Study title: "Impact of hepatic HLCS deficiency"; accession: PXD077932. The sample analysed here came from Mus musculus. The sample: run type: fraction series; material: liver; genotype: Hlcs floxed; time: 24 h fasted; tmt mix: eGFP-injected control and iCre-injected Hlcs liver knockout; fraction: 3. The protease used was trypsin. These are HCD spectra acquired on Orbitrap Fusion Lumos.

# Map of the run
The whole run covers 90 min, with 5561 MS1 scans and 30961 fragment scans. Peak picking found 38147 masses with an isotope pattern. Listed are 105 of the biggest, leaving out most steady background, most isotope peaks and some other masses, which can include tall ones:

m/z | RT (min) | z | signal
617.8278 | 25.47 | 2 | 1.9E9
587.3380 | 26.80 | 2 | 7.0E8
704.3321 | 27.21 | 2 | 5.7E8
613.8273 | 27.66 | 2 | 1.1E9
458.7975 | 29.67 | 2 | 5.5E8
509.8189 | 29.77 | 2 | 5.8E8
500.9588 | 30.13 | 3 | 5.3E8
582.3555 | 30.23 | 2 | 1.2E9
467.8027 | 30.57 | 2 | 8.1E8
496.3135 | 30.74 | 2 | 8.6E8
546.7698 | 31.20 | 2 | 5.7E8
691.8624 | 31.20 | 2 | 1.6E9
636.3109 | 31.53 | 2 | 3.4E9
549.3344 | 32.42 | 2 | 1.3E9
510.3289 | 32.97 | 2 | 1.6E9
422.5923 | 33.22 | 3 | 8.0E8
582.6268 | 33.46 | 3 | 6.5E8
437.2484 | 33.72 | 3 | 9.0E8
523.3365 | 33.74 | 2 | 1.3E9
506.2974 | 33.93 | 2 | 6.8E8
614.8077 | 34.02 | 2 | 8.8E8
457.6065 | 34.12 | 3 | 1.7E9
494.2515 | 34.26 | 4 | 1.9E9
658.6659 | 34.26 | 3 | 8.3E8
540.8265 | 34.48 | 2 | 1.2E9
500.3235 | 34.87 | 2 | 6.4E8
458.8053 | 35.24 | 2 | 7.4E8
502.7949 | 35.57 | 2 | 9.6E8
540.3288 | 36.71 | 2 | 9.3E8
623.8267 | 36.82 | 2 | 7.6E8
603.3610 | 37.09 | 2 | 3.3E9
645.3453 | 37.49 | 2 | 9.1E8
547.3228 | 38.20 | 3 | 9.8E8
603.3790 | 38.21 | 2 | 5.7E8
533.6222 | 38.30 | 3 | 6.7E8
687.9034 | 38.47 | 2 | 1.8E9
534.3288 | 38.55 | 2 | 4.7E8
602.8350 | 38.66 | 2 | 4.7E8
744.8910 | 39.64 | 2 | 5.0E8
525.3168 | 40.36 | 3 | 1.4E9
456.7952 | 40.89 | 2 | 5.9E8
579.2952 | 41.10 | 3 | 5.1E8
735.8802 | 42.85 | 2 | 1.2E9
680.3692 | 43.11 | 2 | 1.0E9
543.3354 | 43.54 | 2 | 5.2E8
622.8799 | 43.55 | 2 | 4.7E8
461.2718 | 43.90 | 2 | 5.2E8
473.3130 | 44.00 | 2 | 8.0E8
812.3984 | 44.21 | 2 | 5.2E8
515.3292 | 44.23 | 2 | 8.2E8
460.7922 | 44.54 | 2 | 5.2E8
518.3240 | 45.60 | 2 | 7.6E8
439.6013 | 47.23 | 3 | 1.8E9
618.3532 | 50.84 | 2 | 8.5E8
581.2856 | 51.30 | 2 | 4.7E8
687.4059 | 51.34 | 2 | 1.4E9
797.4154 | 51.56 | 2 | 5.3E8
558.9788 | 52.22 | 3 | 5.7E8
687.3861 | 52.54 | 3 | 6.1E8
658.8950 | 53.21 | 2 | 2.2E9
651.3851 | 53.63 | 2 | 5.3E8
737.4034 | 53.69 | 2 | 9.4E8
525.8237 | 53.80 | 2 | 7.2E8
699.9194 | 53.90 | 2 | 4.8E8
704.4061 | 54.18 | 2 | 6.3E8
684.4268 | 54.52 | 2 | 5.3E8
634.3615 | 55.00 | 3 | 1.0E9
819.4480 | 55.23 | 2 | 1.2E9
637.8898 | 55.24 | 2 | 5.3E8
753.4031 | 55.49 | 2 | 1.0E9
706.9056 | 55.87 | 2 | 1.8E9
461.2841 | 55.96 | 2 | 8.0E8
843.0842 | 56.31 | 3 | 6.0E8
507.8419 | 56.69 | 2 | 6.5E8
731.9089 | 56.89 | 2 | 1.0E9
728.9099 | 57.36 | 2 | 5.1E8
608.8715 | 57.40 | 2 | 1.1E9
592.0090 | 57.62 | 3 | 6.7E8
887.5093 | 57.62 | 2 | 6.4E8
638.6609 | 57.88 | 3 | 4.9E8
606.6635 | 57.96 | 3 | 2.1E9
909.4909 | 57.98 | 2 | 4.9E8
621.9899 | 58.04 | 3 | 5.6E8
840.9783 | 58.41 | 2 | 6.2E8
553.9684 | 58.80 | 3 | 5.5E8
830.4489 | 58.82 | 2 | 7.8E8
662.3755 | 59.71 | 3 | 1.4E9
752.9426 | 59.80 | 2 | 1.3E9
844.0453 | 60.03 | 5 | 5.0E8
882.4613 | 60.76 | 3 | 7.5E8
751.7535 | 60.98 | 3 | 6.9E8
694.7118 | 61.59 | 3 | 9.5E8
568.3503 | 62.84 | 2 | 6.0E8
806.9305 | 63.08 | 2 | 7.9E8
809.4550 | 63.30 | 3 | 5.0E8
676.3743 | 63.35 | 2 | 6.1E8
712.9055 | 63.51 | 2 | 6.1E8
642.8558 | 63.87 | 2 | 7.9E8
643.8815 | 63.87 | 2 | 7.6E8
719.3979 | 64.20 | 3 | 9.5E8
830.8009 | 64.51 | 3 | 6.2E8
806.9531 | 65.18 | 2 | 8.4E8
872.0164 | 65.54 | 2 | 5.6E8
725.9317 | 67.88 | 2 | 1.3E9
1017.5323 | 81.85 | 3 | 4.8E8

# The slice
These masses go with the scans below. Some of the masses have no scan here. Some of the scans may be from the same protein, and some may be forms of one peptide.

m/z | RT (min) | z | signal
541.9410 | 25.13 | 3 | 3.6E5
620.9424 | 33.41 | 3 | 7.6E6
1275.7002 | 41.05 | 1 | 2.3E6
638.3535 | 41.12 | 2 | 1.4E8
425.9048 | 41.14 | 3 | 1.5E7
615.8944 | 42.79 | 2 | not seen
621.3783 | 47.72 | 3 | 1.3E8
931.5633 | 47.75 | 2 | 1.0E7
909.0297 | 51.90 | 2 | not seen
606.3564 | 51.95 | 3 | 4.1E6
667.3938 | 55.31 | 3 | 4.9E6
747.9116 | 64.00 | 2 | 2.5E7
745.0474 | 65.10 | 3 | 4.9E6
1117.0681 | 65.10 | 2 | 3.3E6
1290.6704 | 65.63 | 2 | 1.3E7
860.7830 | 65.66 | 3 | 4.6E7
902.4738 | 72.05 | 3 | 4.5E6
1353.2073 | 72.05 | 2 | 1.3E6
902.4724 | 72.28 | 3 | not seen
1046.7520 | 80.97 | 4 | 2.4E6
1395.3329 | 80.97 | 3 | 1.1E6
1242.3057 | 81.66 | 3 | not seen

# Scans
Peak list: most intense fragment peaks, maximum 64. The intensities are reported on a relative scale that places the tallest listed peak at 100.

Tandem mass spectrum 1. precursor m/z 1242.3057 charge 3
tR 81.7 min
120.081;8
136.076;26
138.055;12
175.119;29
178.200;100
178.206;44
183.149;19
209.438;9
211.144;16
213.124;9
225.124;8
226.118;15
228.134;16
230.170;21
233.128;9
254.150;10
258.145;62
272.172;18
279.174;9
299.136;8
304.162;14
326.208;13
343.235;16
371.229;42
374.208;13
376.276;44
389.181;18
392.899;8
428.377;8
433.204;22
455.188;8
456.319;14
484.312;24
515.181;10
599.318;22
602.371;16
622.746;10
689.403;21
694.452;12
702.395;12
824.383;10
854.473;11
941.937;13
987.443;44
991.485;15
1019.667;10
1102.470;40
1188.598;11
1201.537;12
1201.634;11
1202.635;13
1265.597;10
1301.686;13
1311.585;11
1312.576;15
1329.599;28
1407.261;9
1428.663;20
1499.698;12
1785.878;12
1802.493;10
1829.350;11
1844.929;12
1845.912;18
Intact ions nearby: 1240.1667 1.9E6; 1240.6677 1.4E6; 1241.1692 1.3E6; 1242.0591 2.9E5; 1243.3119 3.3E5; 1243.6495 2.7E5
Peaks accounted for: 136.08: imm. Y | 175.12: y1 | 258.15: b3 | 304.16: y2 | 343.24: a4 | 371.23: b4 | 374.21: YPL internal | 389.18: PQY internal | 433.20: y3 | 456.32: a5 | 484.31: b5 | 599.32: PIPQY internal | 694.45: b7 | 824.38: y6 | 987.44: y7 | 1102.47: y8 | 1201.54: y9 | 1311.59: y10-H2O | 1312.58: y10-NH3 | 1329.60: y10 | 1428.66: y11 | 1499.70: y12
Plausible peptides:
  TGVLIPIPQYPLYSAALAELDAVQVDYYLDEER - 0.90

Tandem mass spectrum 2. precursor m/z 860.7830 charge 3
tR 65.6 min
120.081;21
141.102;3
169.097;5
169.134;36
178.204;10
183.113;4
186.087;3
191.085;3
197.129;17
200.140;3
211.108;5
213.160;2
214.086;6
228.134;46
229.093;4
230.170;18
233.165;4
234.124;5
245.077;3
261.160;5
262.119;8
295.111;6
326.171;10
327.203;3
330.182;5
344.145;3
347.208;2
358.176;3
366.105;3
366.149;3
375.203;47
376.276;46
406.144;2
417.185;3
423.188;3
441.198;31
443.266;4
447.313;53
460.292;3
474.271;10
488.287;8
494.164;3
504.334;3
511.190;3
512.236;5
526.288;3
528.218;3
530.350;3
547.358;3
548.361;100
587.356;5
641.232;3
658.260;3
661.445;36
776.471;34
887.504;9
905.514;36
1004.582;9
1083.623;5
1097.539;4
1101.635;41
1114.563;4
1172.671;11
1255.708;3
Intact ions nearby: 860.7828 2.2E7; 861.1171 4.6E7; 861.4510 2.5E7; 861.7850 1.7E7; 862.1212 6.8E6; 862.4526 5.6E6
Peaks accounted for: 120.08: imm. F | 141.10: AP-CO internal | 169.10: AP internal | 169.13: PV-CO internal | 186.09: GQ internal | 197.13: PV internal | 200.14: a2 | 211.11: b2-NH3 | 213.16: LV internal | 228.13: b2 | 229.09: NN internal | 230.17: cleaved tag | 233.17: FL-CO internal | 234.12: NF-CO internal | 245.08: ED internal | 261.16: FL internal | 262.12: NF internal | 295.11: FM[Oxidation] internal | 326.17: PVE internal | 327.20: LVN internal | 344.15: VED internal | 347.21: a3 | 358.18: b3-NH3 | 366.15: FM[Oxidation]A internal | 375.20: b3 | 376.28: y1 | 441.20: PVED internal | 447.31: y2 | 460.29: a4 | 474.27: NFLV internal | 488.29: b4 | 530.35: y3-H2O | 548.36: y3 | 587.36: b5 | 661.45: y4 | 776.47: y5 | 887.50: y6-H2O | 905.51: y6 | 1004.58: y7 | 1083.62: y8-H2O | 1097.54: b11-NH3 | 1101.64: y8 | 1114.56: b11 | 1172.67: y9 | 1255.71: y10-CH4SO
Plausible peptides:
  INFLVNNGGGQFM[Oxidation]APVEDITAK[TMT6plex] - 0.99

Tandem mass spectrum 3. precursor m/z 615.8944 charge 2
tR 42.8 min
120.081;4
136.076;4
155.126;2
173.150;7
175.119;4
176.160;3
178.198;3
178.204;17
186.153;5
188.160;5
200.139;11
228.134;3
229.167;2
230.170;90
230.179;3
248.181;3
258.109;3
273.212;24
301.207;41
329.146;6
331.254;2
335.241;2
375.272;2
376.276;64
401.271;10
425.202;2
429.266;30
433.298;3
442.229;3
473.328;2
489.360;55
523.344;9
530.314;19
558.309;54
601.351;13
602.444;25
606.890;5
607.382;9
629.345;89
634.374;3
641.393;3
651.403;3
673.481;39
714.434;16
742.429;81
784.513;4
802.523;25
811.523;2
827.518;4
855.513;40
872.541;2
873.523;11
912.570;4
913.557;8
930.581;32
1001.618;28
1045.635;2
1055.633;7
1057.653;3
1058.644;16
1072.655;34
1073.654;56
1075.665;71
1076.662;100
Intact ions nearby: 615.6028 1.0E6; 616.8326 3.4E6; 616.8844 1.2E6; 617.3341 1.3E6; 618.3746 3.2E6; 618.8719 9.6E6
Peaks accounted for: 230.17: cleaved tag | 258.11: QE internal | 273.21: a1 | 301.21: b1 | 329.15: QEA internal | 376.28: y1 | 401.27: a2 | 429.27: b2 | 442.23: QEAI internal | 489.36: y2 | 530.31: a3 | 558.31: b3 | 601.35: a4 | 602.44: y3 | 606.89: prec-H2O++ | 607.38: prec-NH3++ | 629.35: b4 | 673.48: y4 | 714.43: a5 | 742.43: b5 | 784.51: y5-H2O | 802.52: y5 | 827.52: a6 | 855.51: b6 | 912.57: y6-H2O | 913.56: y6-NH3 | 930.58: y6
Plausible peptides:
  [TMT6plex]-AQEAILK[TMT6plex] - 0.99

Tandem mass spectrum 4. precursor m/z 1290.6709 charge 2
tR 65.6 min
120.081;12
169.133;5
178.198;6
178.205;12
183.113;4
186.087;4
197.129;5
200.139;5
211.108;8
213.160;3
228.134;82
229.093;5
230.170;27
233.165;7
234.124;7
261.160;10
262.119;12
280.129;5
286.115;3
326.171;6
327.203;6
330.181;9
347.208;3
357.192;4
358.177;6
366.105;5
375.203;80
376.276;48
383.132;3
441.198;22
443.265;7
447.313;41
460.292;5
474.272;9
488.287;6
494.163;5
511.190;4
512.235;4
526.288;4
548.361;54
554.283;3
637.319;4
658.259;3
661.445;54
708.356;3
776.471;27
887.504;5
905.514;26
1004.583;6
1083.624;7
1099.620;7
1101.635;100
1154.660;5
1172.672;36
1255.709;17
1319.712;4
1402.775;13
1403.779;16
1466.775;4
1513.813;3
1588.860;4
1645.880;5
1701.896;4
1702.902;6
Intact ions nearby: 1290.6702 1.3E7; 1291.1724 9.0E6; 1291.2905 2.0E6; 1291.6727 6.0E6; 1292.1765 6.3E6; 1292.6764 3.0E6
Same neutral mass as scan 2, in a different charge state and at about the same time. Recurring here: scan 2's y2, y3, y4, y5, y6, y7, y8 and y9.
Peaks accounted for: 120.08: imm. F | 169.13: PV-CO internal | 186.09: GQ internal | 197.13: PV internal | 200.14: a2 | 211.11: b2-NH3 | 213.16: LV internal | 228.13: b2 | 229.09: NN internal | 230.17: cleaved tag | 233.17: FL-CO internal | 234.12: NF-CO internal | 261.16: FL internal | 262.12: NF internal | 286.12: NNG internal | 326.17: PVE internal | 327.20: LVN internal | 347.21: a3 | 357.19: b3-H2O | 358.18: b3-NH3 | 375.20: b3 | 376.28: y1 | 441.20: PVED internal | 447.31: y2 | 460.29: a4 | 474.27: NFLV internal | 488.29: b4 | 548.36: y3 | 554.28: PVEDI internal | 661.45: y4 | 776.47: y5 | 887.50: y6-H2O | 905.51: y6 | 1004.58: y7 | 1083.62: y8-H2O | 1101.64: y8 | 1154.66: y9-H2O | 1172.67: y9 | 1255.71: y10-CH4SO | 1319.71: y10 | 1402.78: y11-CH4SO | 1403.78: y11-CH4SO M+1 | 1466.78: y11 | 1701.90: y15-CH4SO | 1702.90: y15-CH4SO M+1
Plausible peptides:
  INFLVNNGGGQFM[Oxidation]APVEDITAK[TMT6plex] - 0.99

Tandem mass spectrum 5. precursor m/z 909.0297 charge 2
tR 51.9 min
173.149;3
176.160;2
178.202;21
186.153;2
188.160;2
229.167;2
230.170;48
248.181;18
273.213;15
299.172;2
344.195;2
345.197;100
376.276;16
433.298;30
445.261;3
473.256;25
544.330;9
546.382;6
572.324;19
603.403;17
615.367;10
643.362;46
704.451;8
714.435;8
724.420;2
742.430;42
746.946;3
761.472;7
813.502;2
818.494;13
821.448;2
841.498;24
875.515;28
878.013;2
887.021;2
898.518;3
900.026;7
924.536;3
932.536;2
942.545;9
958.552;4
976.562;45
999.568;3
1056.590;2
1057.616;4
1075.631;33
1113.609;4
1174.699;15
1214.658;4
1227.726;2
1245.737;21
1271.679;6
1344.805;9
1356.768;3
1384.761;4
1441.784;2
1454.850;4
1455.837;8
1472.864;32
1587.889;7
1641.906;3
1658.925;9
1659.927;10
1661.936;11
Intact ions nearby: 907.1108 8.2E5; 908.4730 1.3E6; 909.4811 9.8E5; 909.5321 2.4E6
Peaks accounted for: 230.17: cleaved tag | 299.17: QVA internal | 345.20: b1 | 376.28: y1 | 433.30: y2 | 445.26: a2 | 473.26: b2 | 544.33: a3 | 546.38: y3 | 572.32: b3 | 603.40: y4 | 615.37: a4 | 643.36: b4 | 704.45: y5 | 714.44: a5 | 724.42: b5-H2O | 742.43: b5 | 761.47: y6 | 813.50: a6 | 818.49: y7 | 841.50: b6 | 875.52: y8 | 900.03: prec-H2O++ | 924.54: b7-H2O | 942.55: b7 | 958.55: y9-H2O | 976.56: y9 | 999.57: b8 | 1056.59: b9 | 1057.62: y10-H2O | 1075.63: y10 | 1113.61: b10 | 1174.70: y11 | 1214.66: b11 | 1227.73: y12-H2O | 1245.74: y12 | 1271.68: b12 | 1344.81: y13 | 1356.77: a13 | 1384.76: b13 | 1441.78: b14 | 1454.85: y14-H2O | 1455.84: y14-NH3 | 1472.86: y14
Plausible peptides:
  [TMT6plex]-N[Deamidated]QVAVVTGGGTGIGK[TMT6plex] - 0.99

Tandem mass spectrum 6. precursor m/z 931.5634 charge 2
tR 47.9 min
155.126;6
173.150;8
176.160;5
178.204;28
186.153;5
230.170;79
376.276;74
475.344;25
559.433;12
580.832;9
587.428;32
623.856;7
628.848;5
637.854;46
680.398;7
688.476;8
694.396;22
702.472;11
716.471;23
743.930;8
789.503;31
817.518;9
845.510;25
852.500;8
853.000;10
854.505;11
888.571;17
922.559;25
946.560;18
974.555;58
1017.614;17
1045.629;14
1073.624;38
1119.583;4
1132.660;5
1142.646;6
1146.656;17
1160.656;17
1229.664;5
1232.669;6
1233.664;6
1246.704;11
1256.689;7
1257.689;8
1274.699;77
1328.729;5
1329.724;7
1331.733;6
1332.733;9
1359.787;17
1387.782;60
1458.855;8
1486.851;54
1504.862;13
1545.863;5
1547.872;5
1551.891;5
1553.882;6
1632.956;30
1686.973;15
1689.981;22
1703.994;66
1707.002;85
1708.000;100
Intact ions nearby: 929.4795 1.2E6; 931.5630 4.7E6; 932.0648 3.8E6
Peaks accounted for: 230.17: cleaved tag | 376.28: y1 | 475.34: y2 | 559.43: a1 | 580.83: b6++ | 587.43: b1 | 628.85: b7-H2O++ | 637.85: b7++ | 688.48: a2 | 694.40: b8++ | 702.47: y4 | 716.47: b2 | 743.93: b9++ | 789.50: y5 | 817.52: a3 | 845.51: b3 | 888.57: y6 | 922.56: prec-H2O++ | 946.56: a4 | 974.56: b4 | 1017.61: y7 | 1045.63: a5 | 1073.62: b5 | 1132.66: a6 | 1142.65: b6-H2O | 1146.66: y8 | 1160.66: b6 | 1246.70: a7 | 1256.69: b7-H2O | 1257.69: b7-H2O M+1 | 1274.70: b7 | 1359.79: a8 | 1387.78: b8 | 1458.86: a9 | 1486.85: b9
Plausible peptides:
  [TMT6plex]-K[TMT6plex]EEEVSNLVK[TMT6plex] - 0.99

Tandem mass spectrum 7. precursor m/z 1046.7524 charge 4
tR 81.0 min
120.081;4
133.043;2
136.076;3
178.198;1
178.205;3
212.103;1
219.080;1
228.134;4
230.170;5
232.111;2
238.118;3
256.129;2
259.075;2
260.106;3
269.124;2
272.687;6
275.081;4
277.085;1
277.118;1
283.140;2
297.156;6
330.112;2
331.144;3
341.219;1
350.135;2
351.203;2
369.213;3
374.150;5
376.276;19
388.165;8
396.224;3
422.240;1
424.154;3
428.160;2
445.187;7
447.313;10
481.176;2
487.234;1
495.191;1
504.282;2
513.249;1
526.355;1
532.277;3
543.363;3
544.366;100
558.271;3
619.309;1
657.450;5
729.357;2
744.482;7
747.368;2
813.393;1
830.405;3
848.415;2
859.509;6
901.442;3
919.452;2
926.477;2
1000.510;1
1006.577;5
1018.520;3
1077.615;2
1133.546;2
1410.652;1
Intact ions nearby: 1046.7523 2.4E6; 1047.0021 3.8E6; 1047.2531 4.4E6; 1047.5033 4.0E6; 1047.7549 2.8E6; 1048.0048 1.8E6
Peaks accounted for: 120.08: imm. F | 133.04: imm. C(cam) | 136.08: imm. Y | 219.08: M[Oxidation]A internal | 228.13: b2 | 230.17: cleaved tag | 232.11: C[Carbamidomethyl]V-CO internal | 238.12: PGT-H2O internal | 256.13: PGT internal | 259.08: EM[Oxidation]-H2O internal | 260.11: C[Carbamidomethyl]V internal | 272.69: y3++ | 275.08: NC[Carbamidomethyl] internal | 277.09: EM[Oxidation] internal | 277.12: FE internal | 331.14: C[Carbamidomethyl]VA internal | 350.14: YGE internal | 369.21: PGTI internal | 374.15: NC[Carbamidomethyl]V internal | 376.28: y1 | 388.17: b3 | 424.15: FEM[Oxidation] internal | 445.19: NC[Carbamidomethyl]VA internal | 447.31: y2 | 481.18: YGEM internal | 487.23: b4 | 495.19: FEM[Oxidation]A internal | 526.36: y3-H2O | 532.28: PGTIY internal | 544.37: y3 | 558.27: b5 | 619.31: PGTIYS internal | 657.45: y4 | 744.48: y5 | 813.39: b8 | 859.51: y6 | 926.48: b9 | 1006.58: y7 | 1077.62: y8
Plausible peptides:
  INC[Carbamidomethyl]VAPGTIYSQTAVDNYGEMGQTLFEM[Oxidation]AFDSIPAK[TMT6plex] - 0.50
  INC[Carbamidomethyl]VAPGTIYSQTAVDNYGEM[Oxidation]GQTLFEMAFDSIPAK[TMT6plex] - 0.40

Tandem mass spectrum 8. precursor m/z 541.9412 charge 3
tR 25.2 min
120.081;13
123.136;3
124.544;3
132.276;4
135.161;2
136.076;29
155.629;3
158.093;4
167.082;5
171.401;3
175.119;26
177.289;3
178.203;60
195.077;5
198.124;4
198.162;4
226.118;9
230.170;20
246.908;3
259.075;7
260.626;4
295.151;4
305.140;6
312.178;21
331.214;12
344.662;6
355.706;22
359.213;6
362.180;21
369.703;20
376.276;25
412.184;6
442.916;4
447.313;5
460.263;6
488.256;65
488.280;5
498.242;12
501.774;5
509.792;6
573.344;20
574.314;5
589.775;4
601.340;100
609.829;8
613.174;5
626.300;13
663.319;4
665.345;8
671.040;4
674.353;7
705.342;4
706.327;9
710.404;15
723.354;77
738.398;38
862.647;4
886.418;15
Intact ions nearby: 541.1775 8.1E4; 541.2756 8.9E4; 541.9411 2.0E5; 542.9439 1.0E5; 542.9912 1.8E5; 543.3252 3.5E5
Peaks accounted for: 136.08: imm. Y | 158.09: y1-NH3 | 175.12: y1 | 198.12: PQ-CO internal | 226.12: PQ internal | 230.17: cleaved tag | 295.15: y2-NH3 | 305.14: y5-NH3++ | 312.18: y2 | 331.21: a1 | 359.21: b1 | 362.18: y6++ | 369.70: b4++ | 412.18: PQGE internal | 460.26: a2 | 488.26: b2 | 498.24: y4 | 573.34: a3 | 601.34: b3 | 626.30: y5 | 705.34: y6-H2O | 706.33: y6-NH3 | 710.40: a4 | 723.35: y6 | 738.40: b4 | 886.42: y7
Plausible peptides:
  [TMT6plex]-EELHYPQGEHR - 0.99

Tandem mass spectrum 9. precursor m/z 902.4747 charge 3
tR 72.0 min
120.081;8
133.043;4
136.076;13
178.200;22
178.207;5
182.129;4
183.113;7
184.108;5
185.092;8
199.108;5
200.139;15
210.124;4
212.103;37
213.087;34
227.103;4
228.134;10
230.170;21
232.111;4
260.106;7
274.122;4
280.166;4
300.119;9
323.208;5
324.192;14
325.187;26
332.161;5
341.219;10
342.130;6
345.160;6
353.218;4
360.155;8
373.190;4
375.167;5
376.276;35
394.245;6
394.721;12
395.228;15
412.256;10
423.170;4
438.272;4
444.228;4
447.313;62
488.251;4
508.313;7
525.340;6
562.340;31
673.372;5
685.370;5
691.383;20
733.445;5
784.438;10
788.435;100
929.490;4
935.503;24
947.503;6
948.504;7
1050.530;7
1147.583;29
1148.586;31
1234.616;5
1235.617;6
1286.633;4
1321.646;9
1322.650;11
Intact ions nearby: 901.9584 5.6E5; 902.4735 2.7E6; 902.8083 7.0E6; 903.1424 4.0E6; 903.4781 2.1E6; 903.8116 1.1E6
Peaks accounted for: 120.08: imm. F | 133.04: imm. C(cam) | 136.08: imm. Y | 184.11: PN-CO internal | 185.09: SP internal | 199.11: PE-CO internal | 200.14: a2 | 210.12: b2-H2O | 212.10: PN internal | 213.09: PD internal | 227.10: PE internal | 228.13: b2 | 230.17: cleaved tag | 232.11: C[Carbamidomethyl]V-CO internal | 260.11: C[Carbamidomethyl]V internal | 274.12: LC[Carbamidomethyl] internal | 300.12: SPD internal | 323.21: b3-H2O | 324.19: b3-NH3 | 325.19: PNL internal | 341.22: b3 | 342.13: PED internal | 345.16: ALC[Carbamidomethyl] internal | 360.16: PDF internal | 373.19: LC[Carbamidomethyl]V internal | 375.17: YPN internal | 376.28: y1 | 394.25: b4-H2O | 394.72: y5++ | 395.23: b4-NH3 | 412.26: b4 | 423.17: C[Carbamidomethyl]VY internal | 438.27: PNLL internal | 444.23: ALC[Carbamidomethyl]V internal | 447.31: y2 | 488.25: YPNL internal | 508.31: b5-NH3 | 525.34: b5 | 562.34: y3 | 673.37: y4-H2O | 685.37: b6 | 691.38: y4 | 784.44: b7 | 788.44: y5 | 929.49: b8-H2O | 935.50: y6 | 947.50: b8 | 948.50: b8 M+1 | 1050.53: y7 | 1147.58: y8 | 1148.59: y8 M+1 | 1234.62: y9 | 1235.62: y9 M+1 | 1321.65: y10 | 1322.65: y10 M+1
Plausible peptides:
  QVLALC[Carbamidomethyl]VYPNLLSSPDFPEDAK[TMT6plex] - 0.99

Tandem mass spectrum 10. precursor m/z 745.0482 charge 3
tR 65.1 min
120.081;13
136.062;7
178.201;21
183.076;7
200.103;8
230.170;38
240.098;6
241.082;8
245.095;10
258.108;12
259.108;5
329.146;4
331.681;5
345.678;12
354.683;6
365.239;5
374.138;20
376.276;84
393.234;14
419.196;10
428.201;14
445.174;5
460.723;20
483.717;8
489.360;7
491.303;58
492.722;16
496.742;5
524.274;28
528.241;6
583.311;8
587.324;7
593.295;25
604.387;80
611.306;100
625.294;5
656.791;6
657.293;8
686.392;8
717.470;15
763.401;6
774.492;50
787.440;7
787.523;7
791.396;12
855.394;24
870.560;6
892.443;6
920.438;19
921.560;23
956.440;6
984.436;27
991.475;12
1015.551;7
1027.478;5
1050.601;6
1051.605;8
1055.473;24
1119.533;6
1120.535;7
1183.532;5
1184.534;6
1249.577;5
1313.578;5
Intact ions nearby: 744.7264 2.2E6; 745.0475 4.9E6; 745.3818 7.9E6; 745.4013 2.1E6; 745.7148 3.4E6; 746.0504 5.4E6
Peaks accounted for: 120.08: imm. F | 200.10: AQ internal | 230.17: cleaved tag | 240.10: QE-H2O internal | 245.10: PM[Oxidation] internal | 258.11: QE internal | 329.15: EAQ internal | 365.24: a1 | 374.14: PM[Oxidation]E internal | 376.28: y1 | 393.23: b1 | 445.17: PM[Oxidation]EA internal | 491.30: y2 | 524.27: b2 | 583.31: a3 | 593.30: b3-H2O | 604.39: y3 | 611.31: b3 | 717.47: y4 | 774.49: y5 | 791.40: b5-CH4SO | 855.39: b5 | 920.44: b6-CH4SO | 921.56: y6 | 956.44: a6 | 984.44: b6 | 991.48: b7-CH4SO | 1027.48: a7 | 1050.60: y7 | 1051.61: y7 M+1 | 1055.47: b7 | 1119.53: b8-CH4SO | 1120.54: b8-CH4SO M+1 | 1183.53: b8 | 1184.53: b8 M+1
Plausible peptides:
  [TMT6plex]-YMSPM[Oxidation]EAQEFGILDK[TMT6plex] - 0.99

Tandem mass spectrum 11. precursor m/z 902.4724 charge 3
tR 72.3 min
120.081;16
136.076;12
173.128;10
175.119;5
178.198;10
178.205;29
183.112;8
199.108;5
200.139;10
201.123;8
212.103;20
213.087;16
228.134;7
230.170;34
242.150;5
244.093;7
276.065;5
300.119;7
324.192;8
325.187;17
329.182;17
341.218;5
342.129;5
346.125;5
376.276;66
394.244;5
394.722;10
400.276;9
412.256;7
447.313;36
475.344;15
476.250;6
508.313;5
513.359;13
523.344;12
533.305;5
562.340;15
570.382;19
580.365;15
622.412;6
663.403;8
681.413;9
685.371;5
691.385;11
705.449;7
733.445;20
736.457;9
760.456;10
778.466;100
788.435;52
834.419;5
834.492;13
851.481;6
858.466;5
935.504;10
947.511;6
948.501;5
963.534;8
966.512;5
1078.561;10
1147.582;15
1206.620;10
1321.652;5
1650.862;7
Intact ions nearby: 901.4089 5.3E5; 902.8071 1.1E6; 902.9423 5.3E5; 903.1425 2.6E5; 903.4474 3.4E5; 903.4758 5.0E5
Same precursor as scan 9 and at about the same time. The peaks in common include that scan's y2, y3, y4, y5, y5++, y6, y8 and y10.
Peaks accounted for: 120.08: imm. F | 136.08: imm. Y | 200.14: a2 | 228.13: b2 | 230.17: cleaved tag | 300.12: SPD internal | 324.19: b3-NH3 | 325.19: PNL internal | 341.22: b3 | 342.13: PED internal | 376.28: y1 | 394.24: b4-H2O | 394.72: y5++ | 412.26: b4 | 447.31: y2 | 508.31: b5-NH3 | 562.34: y3 | 685.37: b6 | 691.39: y4 | 788.44: y5 | 935.50: y6 | 947.51: b8 | 1147.58: y8 | 1321.65: y10
Plausible peptides:
  QVLALC[Carbamidomethyl]VYPNLLSSPDFPEDAK[TMT6plex] - 0.99

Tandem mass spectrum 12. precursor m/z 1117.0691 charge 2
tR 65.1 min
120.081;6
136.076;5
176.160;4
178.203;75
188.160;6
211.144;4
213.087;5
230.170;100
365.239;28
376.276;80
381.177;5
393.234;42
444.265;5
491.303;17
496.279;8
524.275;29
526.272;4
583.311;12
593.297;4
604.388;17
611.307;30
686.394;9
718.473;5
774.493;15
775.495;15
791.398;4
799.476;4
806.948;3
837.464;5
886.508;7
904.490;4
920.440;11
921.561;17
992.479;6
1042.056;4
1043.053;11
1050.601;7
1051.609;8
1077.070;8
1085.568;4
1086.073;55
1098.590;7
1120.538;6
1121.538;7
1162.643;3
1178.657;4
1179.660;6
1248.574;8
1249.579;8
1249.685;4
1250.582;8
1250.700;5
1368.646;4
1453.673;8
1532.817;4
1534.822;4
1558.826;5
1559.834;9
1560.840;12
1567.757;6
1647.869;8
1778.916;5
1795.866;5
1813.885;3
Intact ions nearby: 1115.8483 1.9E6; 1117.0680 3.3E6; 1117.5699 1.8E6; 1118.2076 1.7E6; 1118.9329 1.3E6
The same neutral mass as scan 10, in a different charge state and at about the same time. The peaks in common include scan 10's b2, b3, y1, y2, y3, y5, y6 and y7.
Peaks accounted for: 120.08: imm. F | 136.08: imm. Y | 230.17: cleaved tag | 365.24: a1 | 376.28: y1 | 393.23: b1 | 491.30: y2 | 496.28: a2 | 524.28: b2 | 583.31: a3 | 593.30: b3-H2O | 604.39: y3 | 611.31: b3 | 774.49: y5 | 791.40: b5-CH4SO | 920.44: b6-CH4SO | 921.56: y6 | 1050.60: y7 | 1051.61: y7 M+1 | 1178.66: y8 | 1179.66: y8 M+1 | 1248.57: b9-CH4SO | 1249.58: b9-CH4SO M+1 | 1250.58: b9-CH4SO M+2 | 1558.83: y12-CH4SO | 1559.83: y12-CH4SO M+1 | 1560.84: y12-CH4SO M+2
Plausible peptides:
  [TMT6plex]-YMSPM[Oxidation]EAQEFGILDK[TMT6plex] - 0.99

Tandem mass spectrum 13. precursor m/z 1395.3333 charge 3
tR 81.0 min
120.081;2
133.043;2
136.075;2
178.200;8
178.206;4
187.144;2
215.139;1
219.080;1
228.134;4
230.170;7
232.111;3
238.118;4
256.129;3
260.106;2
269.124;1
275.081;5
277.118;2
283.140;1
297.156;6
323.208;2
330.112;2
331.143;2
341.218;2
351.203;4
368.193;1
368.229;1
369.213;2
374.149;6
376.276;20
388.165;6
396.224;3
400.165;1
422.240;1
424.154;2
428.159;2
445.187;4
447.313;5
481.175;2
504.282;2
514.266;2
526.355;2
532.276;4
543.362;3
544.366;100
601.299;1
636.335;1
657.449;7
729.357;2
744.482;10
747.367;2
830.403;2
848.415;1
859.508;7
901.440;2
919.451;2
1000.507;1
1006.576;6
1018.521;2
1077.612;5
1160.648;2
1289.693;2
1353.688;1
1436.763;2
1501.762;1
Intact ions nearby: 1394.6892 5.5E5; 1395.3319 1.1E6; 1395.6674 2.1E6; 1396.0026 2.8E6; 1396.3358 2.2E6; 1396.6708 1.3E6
Peaks accounted for: 120.08: imm. F | 133.04: imm. C(cam) | 136.08: imm. Y | 187.14: TI-CO internal | 215.14: TI internal | 219.08: M[Oxidation]A internal | 228.13: b2 | 230.17: cleaved tag | 232.11: C[Carbamidomethyl]V-CO internal | 238.12: PGT-H2O internal | 256.13: PGT internal | 260.11: C[Carbamidomethyl]V internal | 275.08: NC[Carbamidomethyl] internal | 277.12: FE internal | 331.14: C[Carbamidomethyl]VA internal | 369.21: PGTI internal | 374.15: NC[Carbamidomethyl]V internal | 376.28: y1 | 388.17: b3 | 424.15: FEM[Oxidation] internal | 445.19: NC[Carbamidomethyl]VA internal | 447.31: y2 | 481.18: YGEM internal | 526.36: y3-H2O | 532.28: PGTIY internal | 544.37: y3 | 657.45: y4 | 744.48: y5 | 859.51: y6 | 1006.58: y7 | 1077.61: y8 | 1160.65: y9-CH4SO | 1289.69: y10-CH4SO | 1353.69: y10 | 1436.76: y11-CH4SO
Plausible peptides:
  INC[Carbamidomethyl]VAPGTIYSQTAVDNYGEMGQTLFEM[Oxidation]AFDSIPAK[TMT6plex] - 0.85
  something unlisted - 0.15

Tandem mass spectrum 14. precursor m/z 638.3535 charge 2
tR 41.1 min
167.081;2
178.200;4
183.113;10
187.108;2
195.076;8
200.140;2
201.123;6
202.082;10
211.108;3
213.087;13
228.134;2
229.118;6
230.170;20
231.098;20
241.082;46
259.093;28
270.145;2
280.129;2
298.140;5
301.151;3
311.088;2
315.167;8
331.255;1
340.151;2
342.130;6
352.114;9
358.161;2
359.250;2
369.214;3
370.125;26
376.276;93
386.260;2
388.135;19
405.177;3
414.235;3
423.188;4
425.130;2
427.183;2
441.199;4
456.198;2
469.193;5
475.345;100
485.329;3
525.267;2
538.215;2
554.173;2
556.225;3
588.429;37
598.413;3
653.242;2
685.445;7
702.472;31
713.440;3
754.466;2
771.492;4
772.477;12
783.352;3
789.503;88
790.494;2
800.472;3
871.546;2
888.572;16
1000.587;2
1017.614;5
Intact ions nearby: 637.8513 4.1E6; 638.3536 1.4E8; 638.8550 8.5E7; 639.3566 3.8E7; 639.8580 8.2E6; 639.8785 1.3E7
Compared with scan 6, the neutral mass is about 586.42 Da lighter. Recurring here: that scan's y1, y2, y4, y5, y6 and y7. Shifted by that mass: scan 6's b3 to 259.09 (b2 here), b4 to 388.14 (b3 here).
Peaks accounted for: 187.11: VS internal | 200.14: NL-CO internal | 201.12: EV-CO internal | 202.08: SN internal | 211.11: EV-H2O internal | 228.13: NL internal | 229.12: EV internal | 230.17: cleaved tag | 231.10: a2 | 241.08: b2-H2O | 259.09: b2 | 301.15: VSN internal | 315.17: SNL internal | 340.15: EEV-H2O internal | 358.16: EEV internal | 359.25: y1-NH3 | 370.13: b3-H2O | 376.28: y1 | 388.14: b3 | 414.24: VSNL internal | 469.19: b4-H2O | 475.35: y2 | 556.23: b5-H2O | 588.43: y3 | 685.45: y4-NH3 | 702.47: y4 | 771.49: y5-H2O | 772.48: y5-NH3 | 783.35: b7-H2O | 789.50: y5 | 871.55: y6-NH3 | 888.57: y6 | 1000.59: y7-NH3 | 1017.61: y7
Plausible peptides:
  EEEVSNLVK[TMT6plex] - 0.99

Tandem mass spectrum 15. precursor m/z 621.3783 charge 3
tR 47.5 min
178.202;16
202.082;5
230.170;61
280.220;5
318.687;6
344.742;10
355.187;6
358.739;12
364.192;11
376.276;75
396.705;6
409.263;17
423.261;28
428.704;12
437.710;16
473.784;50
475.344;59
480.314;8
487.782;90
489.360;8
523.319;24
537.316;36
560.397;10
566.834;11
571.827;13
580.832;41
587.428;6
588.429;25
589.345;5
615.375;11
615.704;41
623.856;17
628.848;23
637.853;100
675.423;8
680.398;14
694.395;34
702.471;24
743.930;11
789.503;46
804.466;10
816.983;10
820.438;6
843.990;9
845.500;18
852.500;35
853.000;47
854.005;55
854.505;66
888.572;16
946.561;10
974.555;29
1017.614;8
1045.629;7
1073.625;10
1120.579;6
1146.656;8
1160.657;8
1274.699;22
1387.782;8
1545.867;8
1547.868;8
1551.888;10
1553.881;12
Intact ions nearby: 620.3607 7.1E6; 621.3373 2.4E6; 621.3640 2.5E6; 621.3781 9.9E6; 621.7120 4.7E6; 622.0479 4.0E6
Same neutral mass as scan 6, in a different charge state and at about the same time. Recurring here: scan 6's b9++, y1, y2, y4, y5, y6, y7 and y8.
Peaks accounted for: 202.08: SN internal | 230.17: cleaved tag | 358.74: b2++ | 376.28: y1 | 423.26: b3++ | 475.34: y2 | 487.78: b4++ | 537.32: b5++ | 571.83: b6-H2O++ | 580.83: b6++ | 587.43: b1 | 588.43: y3 | 615.38: prec-H2O+++ | 615.70: prec-NH3+++ | 628.85: b7-H2O++ | 637.85: b7++ | 694.40: b8++ | 702.47: y4 | 743.93: b9++ | 789.50: y5 | 888.57: y6 | 946.56: a4 | 974.56: b4 | 1017.61: y7 | 1045.63: a5 | 1073.63: b5 | 1146.66: y8 | 1160.66: b6 | 1274.70: b7 | 1387.78: b8
Plausible peptides:
  [TMT6plex]-K[TMT6plex]EEEVSNLVK[TMT6plex] - 0.99

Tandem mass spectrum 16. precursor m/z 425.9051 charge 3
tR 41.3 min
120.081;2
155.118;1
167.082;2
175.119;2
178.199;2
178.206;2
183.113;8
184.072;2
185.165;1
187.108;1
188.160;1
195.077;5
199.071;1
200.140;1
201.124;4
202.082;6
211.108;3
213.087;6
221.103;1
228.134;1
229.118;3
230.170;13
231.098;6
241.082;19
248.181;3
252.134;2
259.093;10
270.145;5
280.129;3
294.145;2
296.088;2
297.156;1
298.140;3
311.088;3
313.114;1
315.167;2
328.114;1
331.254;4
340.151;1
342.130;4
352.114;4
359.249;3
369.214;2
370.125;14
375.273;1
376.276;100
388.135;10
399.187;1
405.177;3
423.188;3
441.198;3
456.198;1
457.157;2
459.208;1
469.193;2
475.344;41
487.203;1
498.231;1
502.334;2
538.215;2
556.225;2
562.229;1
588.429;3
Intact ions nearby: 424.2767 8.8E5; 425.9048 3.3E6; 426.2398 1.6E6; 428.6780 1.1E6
The same neutral mass as scan 14, at another charge and at about the same time. The peaks in common include scan 14's b2, b3, y1, y2 and y3.
Peaks accounted for: 184.07: SN-H2O internal | 187.11: VS internal | 200.14: NL-CO internal | 201.12: EV-CO internal | 202.08: SN internal | 211.11: EV-H2O internal | 228.13: NL internal | 229.12: EV internal | 230.17: cleaved tag | 231.10: a2 | 241.08: b2-H2O | 259.09: b2 | 297.16: SNL-H2O internal | 315.17: SNL internal | 359.25: y1-NH3 | 370.13: b3-H2O | 376.28: y1 | 388.14: b3 | 459.21: a4 | 469.19: b4-H2O | 475.34: y2 | 487.20: b4 | 556.23: b5-H2O | 588.43: y3
Plausible peptides:
  EEEVSNLVK[TMT6plex] - 0.99

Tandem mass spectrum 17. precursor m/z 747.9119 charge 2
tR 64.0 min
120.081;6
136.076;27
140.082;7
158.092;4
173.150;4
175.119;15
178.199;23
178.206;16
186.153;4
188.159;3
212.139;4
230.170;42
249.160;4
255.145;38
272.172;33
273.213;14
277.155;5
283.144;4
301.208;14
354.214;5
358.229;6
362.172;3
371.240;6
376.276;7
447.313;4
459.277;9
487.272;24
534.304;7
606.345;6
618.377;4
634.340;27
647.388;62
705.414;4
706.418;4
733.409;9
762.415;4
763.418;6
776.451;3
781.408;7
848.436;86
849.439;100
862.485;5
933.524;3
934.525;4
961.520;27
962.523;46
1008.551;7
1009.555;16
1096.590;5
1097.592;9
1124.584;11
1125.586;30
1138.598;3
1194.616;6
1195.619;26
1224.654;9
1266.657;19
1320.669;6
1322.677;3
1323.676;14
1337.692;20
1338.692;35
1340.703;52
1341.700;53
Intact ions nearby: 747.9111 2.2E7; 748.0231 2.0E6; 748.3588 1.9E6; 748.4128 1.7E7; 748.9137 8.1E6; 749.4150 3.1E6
Peaks accounted for: 120.08: imm. F | 136.08: imm. Y | 158.09: y1-NH3 | 175.12: y1 | 230.17: cleaved tag | 249.16: LY-CO internal | 255.15: y2-NH3 | 272.17: y2 | 273.21: a1 | 277.16: LY internal | 301.21: b1 | 354.21: y3-NH3 | 358.23: b2 | 362.17: FVD internal | 371.24: y3 | 459.28: a3 | 487.27: b3 | 534.30: y4 | 606.35: a4 | 634.34: b4 | 647.39: y5 | 705.41: a5 | 733.41: b5 | 762.42: y6 | 848.44: b6 | 933.52: a7 | 961.52: b7 | 1008.55: y8 | 1096.59: a8 | 1124.58: b8 | 1194.62: y10
Plausible peptides:
  [TMT6plex]-AGEFVDLYVPR - 0.99

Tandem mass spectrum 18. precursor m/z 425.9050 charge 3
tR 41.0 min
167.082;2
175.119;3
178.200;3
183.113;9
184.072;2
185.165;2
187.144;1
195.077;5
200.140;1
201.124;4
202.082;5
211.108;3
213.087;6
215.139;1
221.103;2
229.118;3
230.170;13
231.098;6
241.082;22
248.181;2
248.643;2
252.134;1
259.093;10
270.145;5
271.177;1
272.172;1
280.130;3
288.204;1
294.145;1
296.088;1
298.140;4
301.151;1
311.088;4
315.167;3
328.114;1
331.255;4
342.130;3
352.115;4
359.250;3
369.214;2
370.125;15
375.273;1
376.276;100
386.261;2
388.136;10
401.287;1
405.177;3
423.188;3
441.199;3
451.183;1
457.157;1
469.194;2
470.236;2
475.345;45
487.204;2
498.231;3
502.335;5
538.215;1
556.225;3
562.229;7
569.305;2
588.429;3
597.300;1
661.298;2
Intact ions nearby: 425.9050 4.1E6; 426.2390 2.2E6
Same precursor as scan 16 and at about the same time. The peaks in common include that scan's b2, b3, b4, y1, y2 and y3.
Peaks accounted for: 184.07: SN-H2O internal | 201.12: EV-CO internal | 202.08: SN internal | 211.11: EV-H2O internal | 229.12: EV internal | 230.17: cleaved tag | 231.10: a2 | 241.08: b2-H2O | 259.09: b2 | 301.15: VSN internal | 315.17: SNL internal | 359.25: y1-NH3 | 370.13: b3-H2O | 376.28: y1 | 388.14: b3 | 469.19: b4-H2O | 475.35: y2 | 487.20: b4 | 556.23: b5-H2O | 588.43: y3
Plausible peptides:
  EEEVSNLVK[TMT6plex] - 0.99

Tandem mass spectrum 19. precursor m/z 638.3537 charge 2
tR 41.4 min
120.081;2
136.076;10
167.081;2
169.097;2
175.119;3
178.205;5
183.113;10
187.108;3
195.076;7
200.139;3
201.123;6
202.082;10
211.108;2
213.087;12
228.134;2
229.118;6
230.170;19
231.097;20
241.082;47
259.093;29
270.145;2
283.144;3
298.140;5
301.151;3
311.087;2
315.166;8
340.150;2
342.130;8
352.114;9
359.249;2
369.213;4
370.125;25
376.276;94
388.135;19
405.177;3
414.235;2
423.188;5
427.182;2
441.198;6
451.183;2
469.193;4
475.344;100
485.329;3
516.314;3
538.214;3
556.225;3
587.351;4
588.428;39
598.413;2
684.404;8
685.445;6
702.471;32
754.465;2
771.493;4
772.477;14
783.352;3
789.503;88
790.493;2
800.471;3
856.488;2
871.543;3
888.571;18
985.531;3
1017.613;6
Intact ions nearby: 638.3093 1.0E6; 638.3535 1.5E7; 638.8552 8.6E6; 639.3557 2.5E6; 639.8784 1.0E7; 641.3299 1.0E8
Same neutral mass as scan 18, at another charge and at about the same time. Recurring here: that scan's b2, b3, y1, y2 and y3.
Peaks accounted for: 169.10: VS-H2O internal | 187.11: VS internal | 200.14: NL-CO internal | 201.12: EV-CO internal | 202.08: SN internal | 211.11: EV-H2O internal | 228.13: NL internal | 229.12: EV internal | 230.17: cleaved tag | 231.10: a2 | 241.08: b2-H2O | 259.09: b2 | 301.15: VSN internal | 315.17: SNL internal | 359.25: y1-NH3 | 370.13: b3-H2O | 376.28: y1 | 388.14: b3 | 414.24: VSNL internal | 469.19: b4-H2O | 475.34: y2 | 556.23: b5-H2O | 588.43: y3 | 685.45: y4-NH3 | 702.47: y4 | 771.49: y5-H2O | 772.48: y5-NH3 | 783.35: b7-H2O | 789.50: y5 | 871.54: y6-NH3 | 888.57: y6 | 1017.61: y7
Plausible peptides:
  EEEVSNLVK[TMT6plex] - 0.99

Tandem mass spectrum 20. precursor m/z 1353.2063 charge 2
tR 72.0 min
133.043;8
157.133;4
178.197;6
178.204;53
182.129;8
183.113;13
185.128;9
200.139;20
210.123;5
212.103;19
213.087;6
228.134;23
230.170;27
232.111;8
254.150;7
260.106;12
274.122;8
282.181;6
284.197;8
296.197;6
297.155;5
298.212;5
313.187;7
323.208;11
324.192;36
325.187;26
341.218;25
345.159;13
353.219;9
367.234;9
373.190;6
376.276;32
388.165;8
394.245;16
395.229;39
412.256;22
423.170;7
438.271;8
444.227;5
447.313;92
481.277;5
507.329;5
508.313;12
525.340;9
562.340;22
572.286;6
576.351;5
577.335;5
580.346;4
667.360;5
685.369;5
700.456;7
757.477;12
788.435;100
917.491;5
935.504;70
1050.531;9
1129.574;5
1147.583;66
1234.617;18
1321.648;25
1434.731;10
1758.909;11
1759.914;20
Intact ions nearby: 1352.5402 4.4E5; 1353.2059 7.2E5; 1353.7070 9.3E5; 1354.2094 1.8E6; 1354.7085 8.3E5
Same neutral mass as scan 11, in a different charge state and at about the same time. The peaks in common include that scan's b6, y1, y2, y3, y5, y6, y8 and y10.
Peaks accounted for: 133.04: imm. C(cam) | 157.13: LA-CO internal | 185.13: LA internal | 200.14: a2 | 210.12: b2-H2O | 212.10: PN internal | 213.09: PD internal | 228.13: b2 | 230.17: cleaved tag | 232.11: C[Carbamidomethyl]V-CO internal | 260.11: C[Carbamidomethyl]V internal | 274.12: LC[Carbamidomethyl] internal | 284.20: VLA internal | 298.21: LAL internal | 323.21: b3-H2O | 324.19: b3-NH3 | 325.19: PNL internal | 341.22: b3 | 345.16: ALC[Carbamidomethyl] internal | 373.19: LC[Carbamidomethyl]V internal | 376.28: y1 | 394.25: b4-H2O | 395.23: b4-NH3 | 412.26: b4 | 423.17: C[Carbamidomethyl]VY internal | 438.27: PNLL internal | 444.23: ALC[Carbamidomethyl]V internal | 447.31: y2 | 507.33: b5-H2O | 508.31: b5-NH3 | 525.34: b5 | 562.34: y3 | 667.36: b6-H2O | 685.37: b6 | 788.44: y5 | 917.49: y6-H2O | 935.50: y6 | 1050.53: y7 | 1129.57: y8-H2O | 1147.58: y8 | 1234.62: y9 | 1321.65: y10 | 1434.73: y11 | 1758.91: y14 | 1759.91: y14 M+1
Plausible peptides:
  QVLALC[Carbamidomethyl]VYPNLLSSPDFPEDAK[TMT6plex] - 0.99

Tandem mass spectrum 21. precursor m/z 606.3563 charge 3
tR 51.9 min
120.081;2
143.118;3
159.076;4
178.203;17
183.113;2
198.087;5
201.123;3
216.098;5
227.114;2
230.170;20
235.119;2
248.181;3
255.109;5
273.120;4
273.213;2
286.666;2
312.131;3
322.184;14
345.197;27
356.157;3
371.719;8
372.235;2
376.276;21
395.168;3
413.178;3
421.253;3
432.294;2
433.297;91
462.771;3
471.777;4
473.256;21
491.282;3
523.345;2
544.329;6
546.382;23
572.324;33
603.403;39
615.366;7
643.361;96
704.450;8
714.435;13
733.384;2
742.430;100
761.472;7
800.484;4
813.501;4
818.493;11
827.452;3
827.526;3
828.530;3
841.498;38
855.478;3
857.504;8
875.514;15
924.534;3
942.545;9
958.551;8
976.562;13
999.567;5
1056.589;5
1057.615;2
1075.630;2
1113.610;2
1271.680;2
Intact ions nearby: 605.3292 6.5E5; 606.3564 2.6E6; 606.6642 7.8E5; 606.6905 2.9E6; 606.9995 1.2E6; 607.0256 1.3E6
The same neutral mass as scan 5, at another charge and at about the same time. Shared peaks include scan 5's y3, y4, y5, y6, y7, y8, y9 and y10.
Peaks accounted for: 159.08: TG internal | 183.11: VT-H2O internal | 198.09: TGG-H2O internal | 201.12: VT internal | 216.10: TGG internal | 230.17: cleaved tag | 273.12: TGGG internal | 345.20: b1 | 372.24: y6-H2O++ | 376.28: y1 | 433.30: y2 | 473.26: b2 | 544.33: a3 | 546.38: y3 | 572.32: b3 | 603.40: y4 | 615.37: a4 | 643.36: b4 | 704.45: y5 | 714.44: a5 | 742.43: b5 | 761.47: y6 | 800.48: y7-H2O | 813.50: a6 | 818.49: y7 | 841.50: b6 | 857.50: y8-H2O | 875.51: y8 | 924.53: b7-H2O | 942.55: b7 | 958.55: y9-H2O | 976.56: y9 | 999.57: b8 | 1056.59: b9 | 1057.62: y10-H2O | 1075.63: y10 | 1113.61: b10 | 1271.68: b12
Plausible peptides:
  [TMT6plex]-N[Deamidated]QVAVVTGGGTGIGK[TMT6plex] - 0.99

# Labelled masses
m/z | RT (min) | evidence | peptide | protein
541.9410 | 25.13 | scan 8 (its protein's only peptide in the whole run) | [TMT6plex]-EELHYPQGEHR | Rcn2 (rests on one peptide)
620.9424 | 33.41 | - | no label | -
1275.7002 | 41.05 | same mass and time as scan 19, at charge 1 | EEEVSNLVK[TMT6plex] | Pecr
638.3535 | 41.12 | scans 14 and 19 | EEEVSNLVK[TMT6plex] | Pecr
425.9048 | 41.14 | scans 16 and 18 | EEEVSNLVK[TMT6plex] | Pecr
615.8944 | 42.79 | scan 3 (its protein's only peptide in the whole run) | [TMT6plex]-AQEAILK[TMT6plex] | Epb41l2 (rests on one peptide)
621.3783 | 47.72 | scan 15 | [TMT6plex]-K[TMT6plex]EEEVSNLVK[TMT6plex] | Pecr
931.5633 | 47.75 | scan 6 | [TMT6plex]-K[TMT6plex]EEEVSNLVK[TMT6plex] | Pecr
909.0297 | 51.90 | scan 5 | [TMT6plex]-N[Deamidated]QVAVVTGGGTGIGK[TMT6plex] | Pecr
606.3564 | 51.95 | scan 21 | [TMT6plex]-N[Deamidated]QVAVVTGGGTGIGK[TMT6plex] | Pecr
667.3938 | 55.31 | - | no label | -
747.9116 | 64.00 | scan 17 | [TMT6plex]-AGEFVDLYVPR | Rps21
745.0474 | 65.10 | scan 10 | [TMT6plex]-YMSPM[Oxidation]EAQEFGILDK[TMT6plex] | Clpp
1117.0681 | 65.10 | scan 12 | [TMT6plex]-YMSPM[Oxidation]EAQEFGILDK[TMT6plex] | Clpp
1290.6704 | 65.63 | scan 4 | INFLVNNGGGQFM[Oxidation]APVEDITAK[TMT6plex] | Pecr
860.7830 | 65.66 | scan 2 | INFLVNNGGGQFM[Oxidation]APVEDITAK[TMT6plex] | Pecr
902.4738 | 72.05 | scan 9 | QVLALC[Carbamidomethyl]VYPNLLSSPDFPEDAK[TMT6plex] | Gpt
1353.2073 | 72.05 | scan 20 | QVLALC[Carbamidomethyl]VYPNLLSSPDFPEDAK[TMT6plex] | Gpt
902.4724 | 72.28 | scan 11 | QVLALC[Carbamidomethyl]VYPNLLSSPDFPEDAK[TMT6plex] | Gpt
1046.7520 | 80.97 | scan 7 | INC[Carbamidomethyl]VAPGTIYSQTAVDNYGEMGQTLFEM[Oxidation]AFDSIPAK[TMT6plex] (site uncertain) | Pecr
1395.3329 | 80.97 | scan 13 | INC[Carbamidomethyl]VAPGTIYSQTAVDNYGEMGQTLFEM[Oxidation]AFDSIPAK[TMT6plex] | Pecr
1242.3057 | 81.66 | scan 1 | TGVLIPIPQYPLYSAALAELDAVQVDYYLDEER | Gpt

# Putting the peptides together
- Scans 1, 9, 11 and 20: 2 peptides of Alanine aminotransferase 1 (Gpt, Q8QZR5). These scans cover residues 84-105 and 180-212 of its 496 residues.
- Scans 2, 4, 5, 6, 7, 13, 14, 15, 16, 18, 19 and 21: 5 peptides of Peroxisomal trans-2-enoyl-CoA reductase (Pecr, Q99MZ7). These scans cover residues 18-32, 83-92, 101-122 and 196-231 of its 303 residues.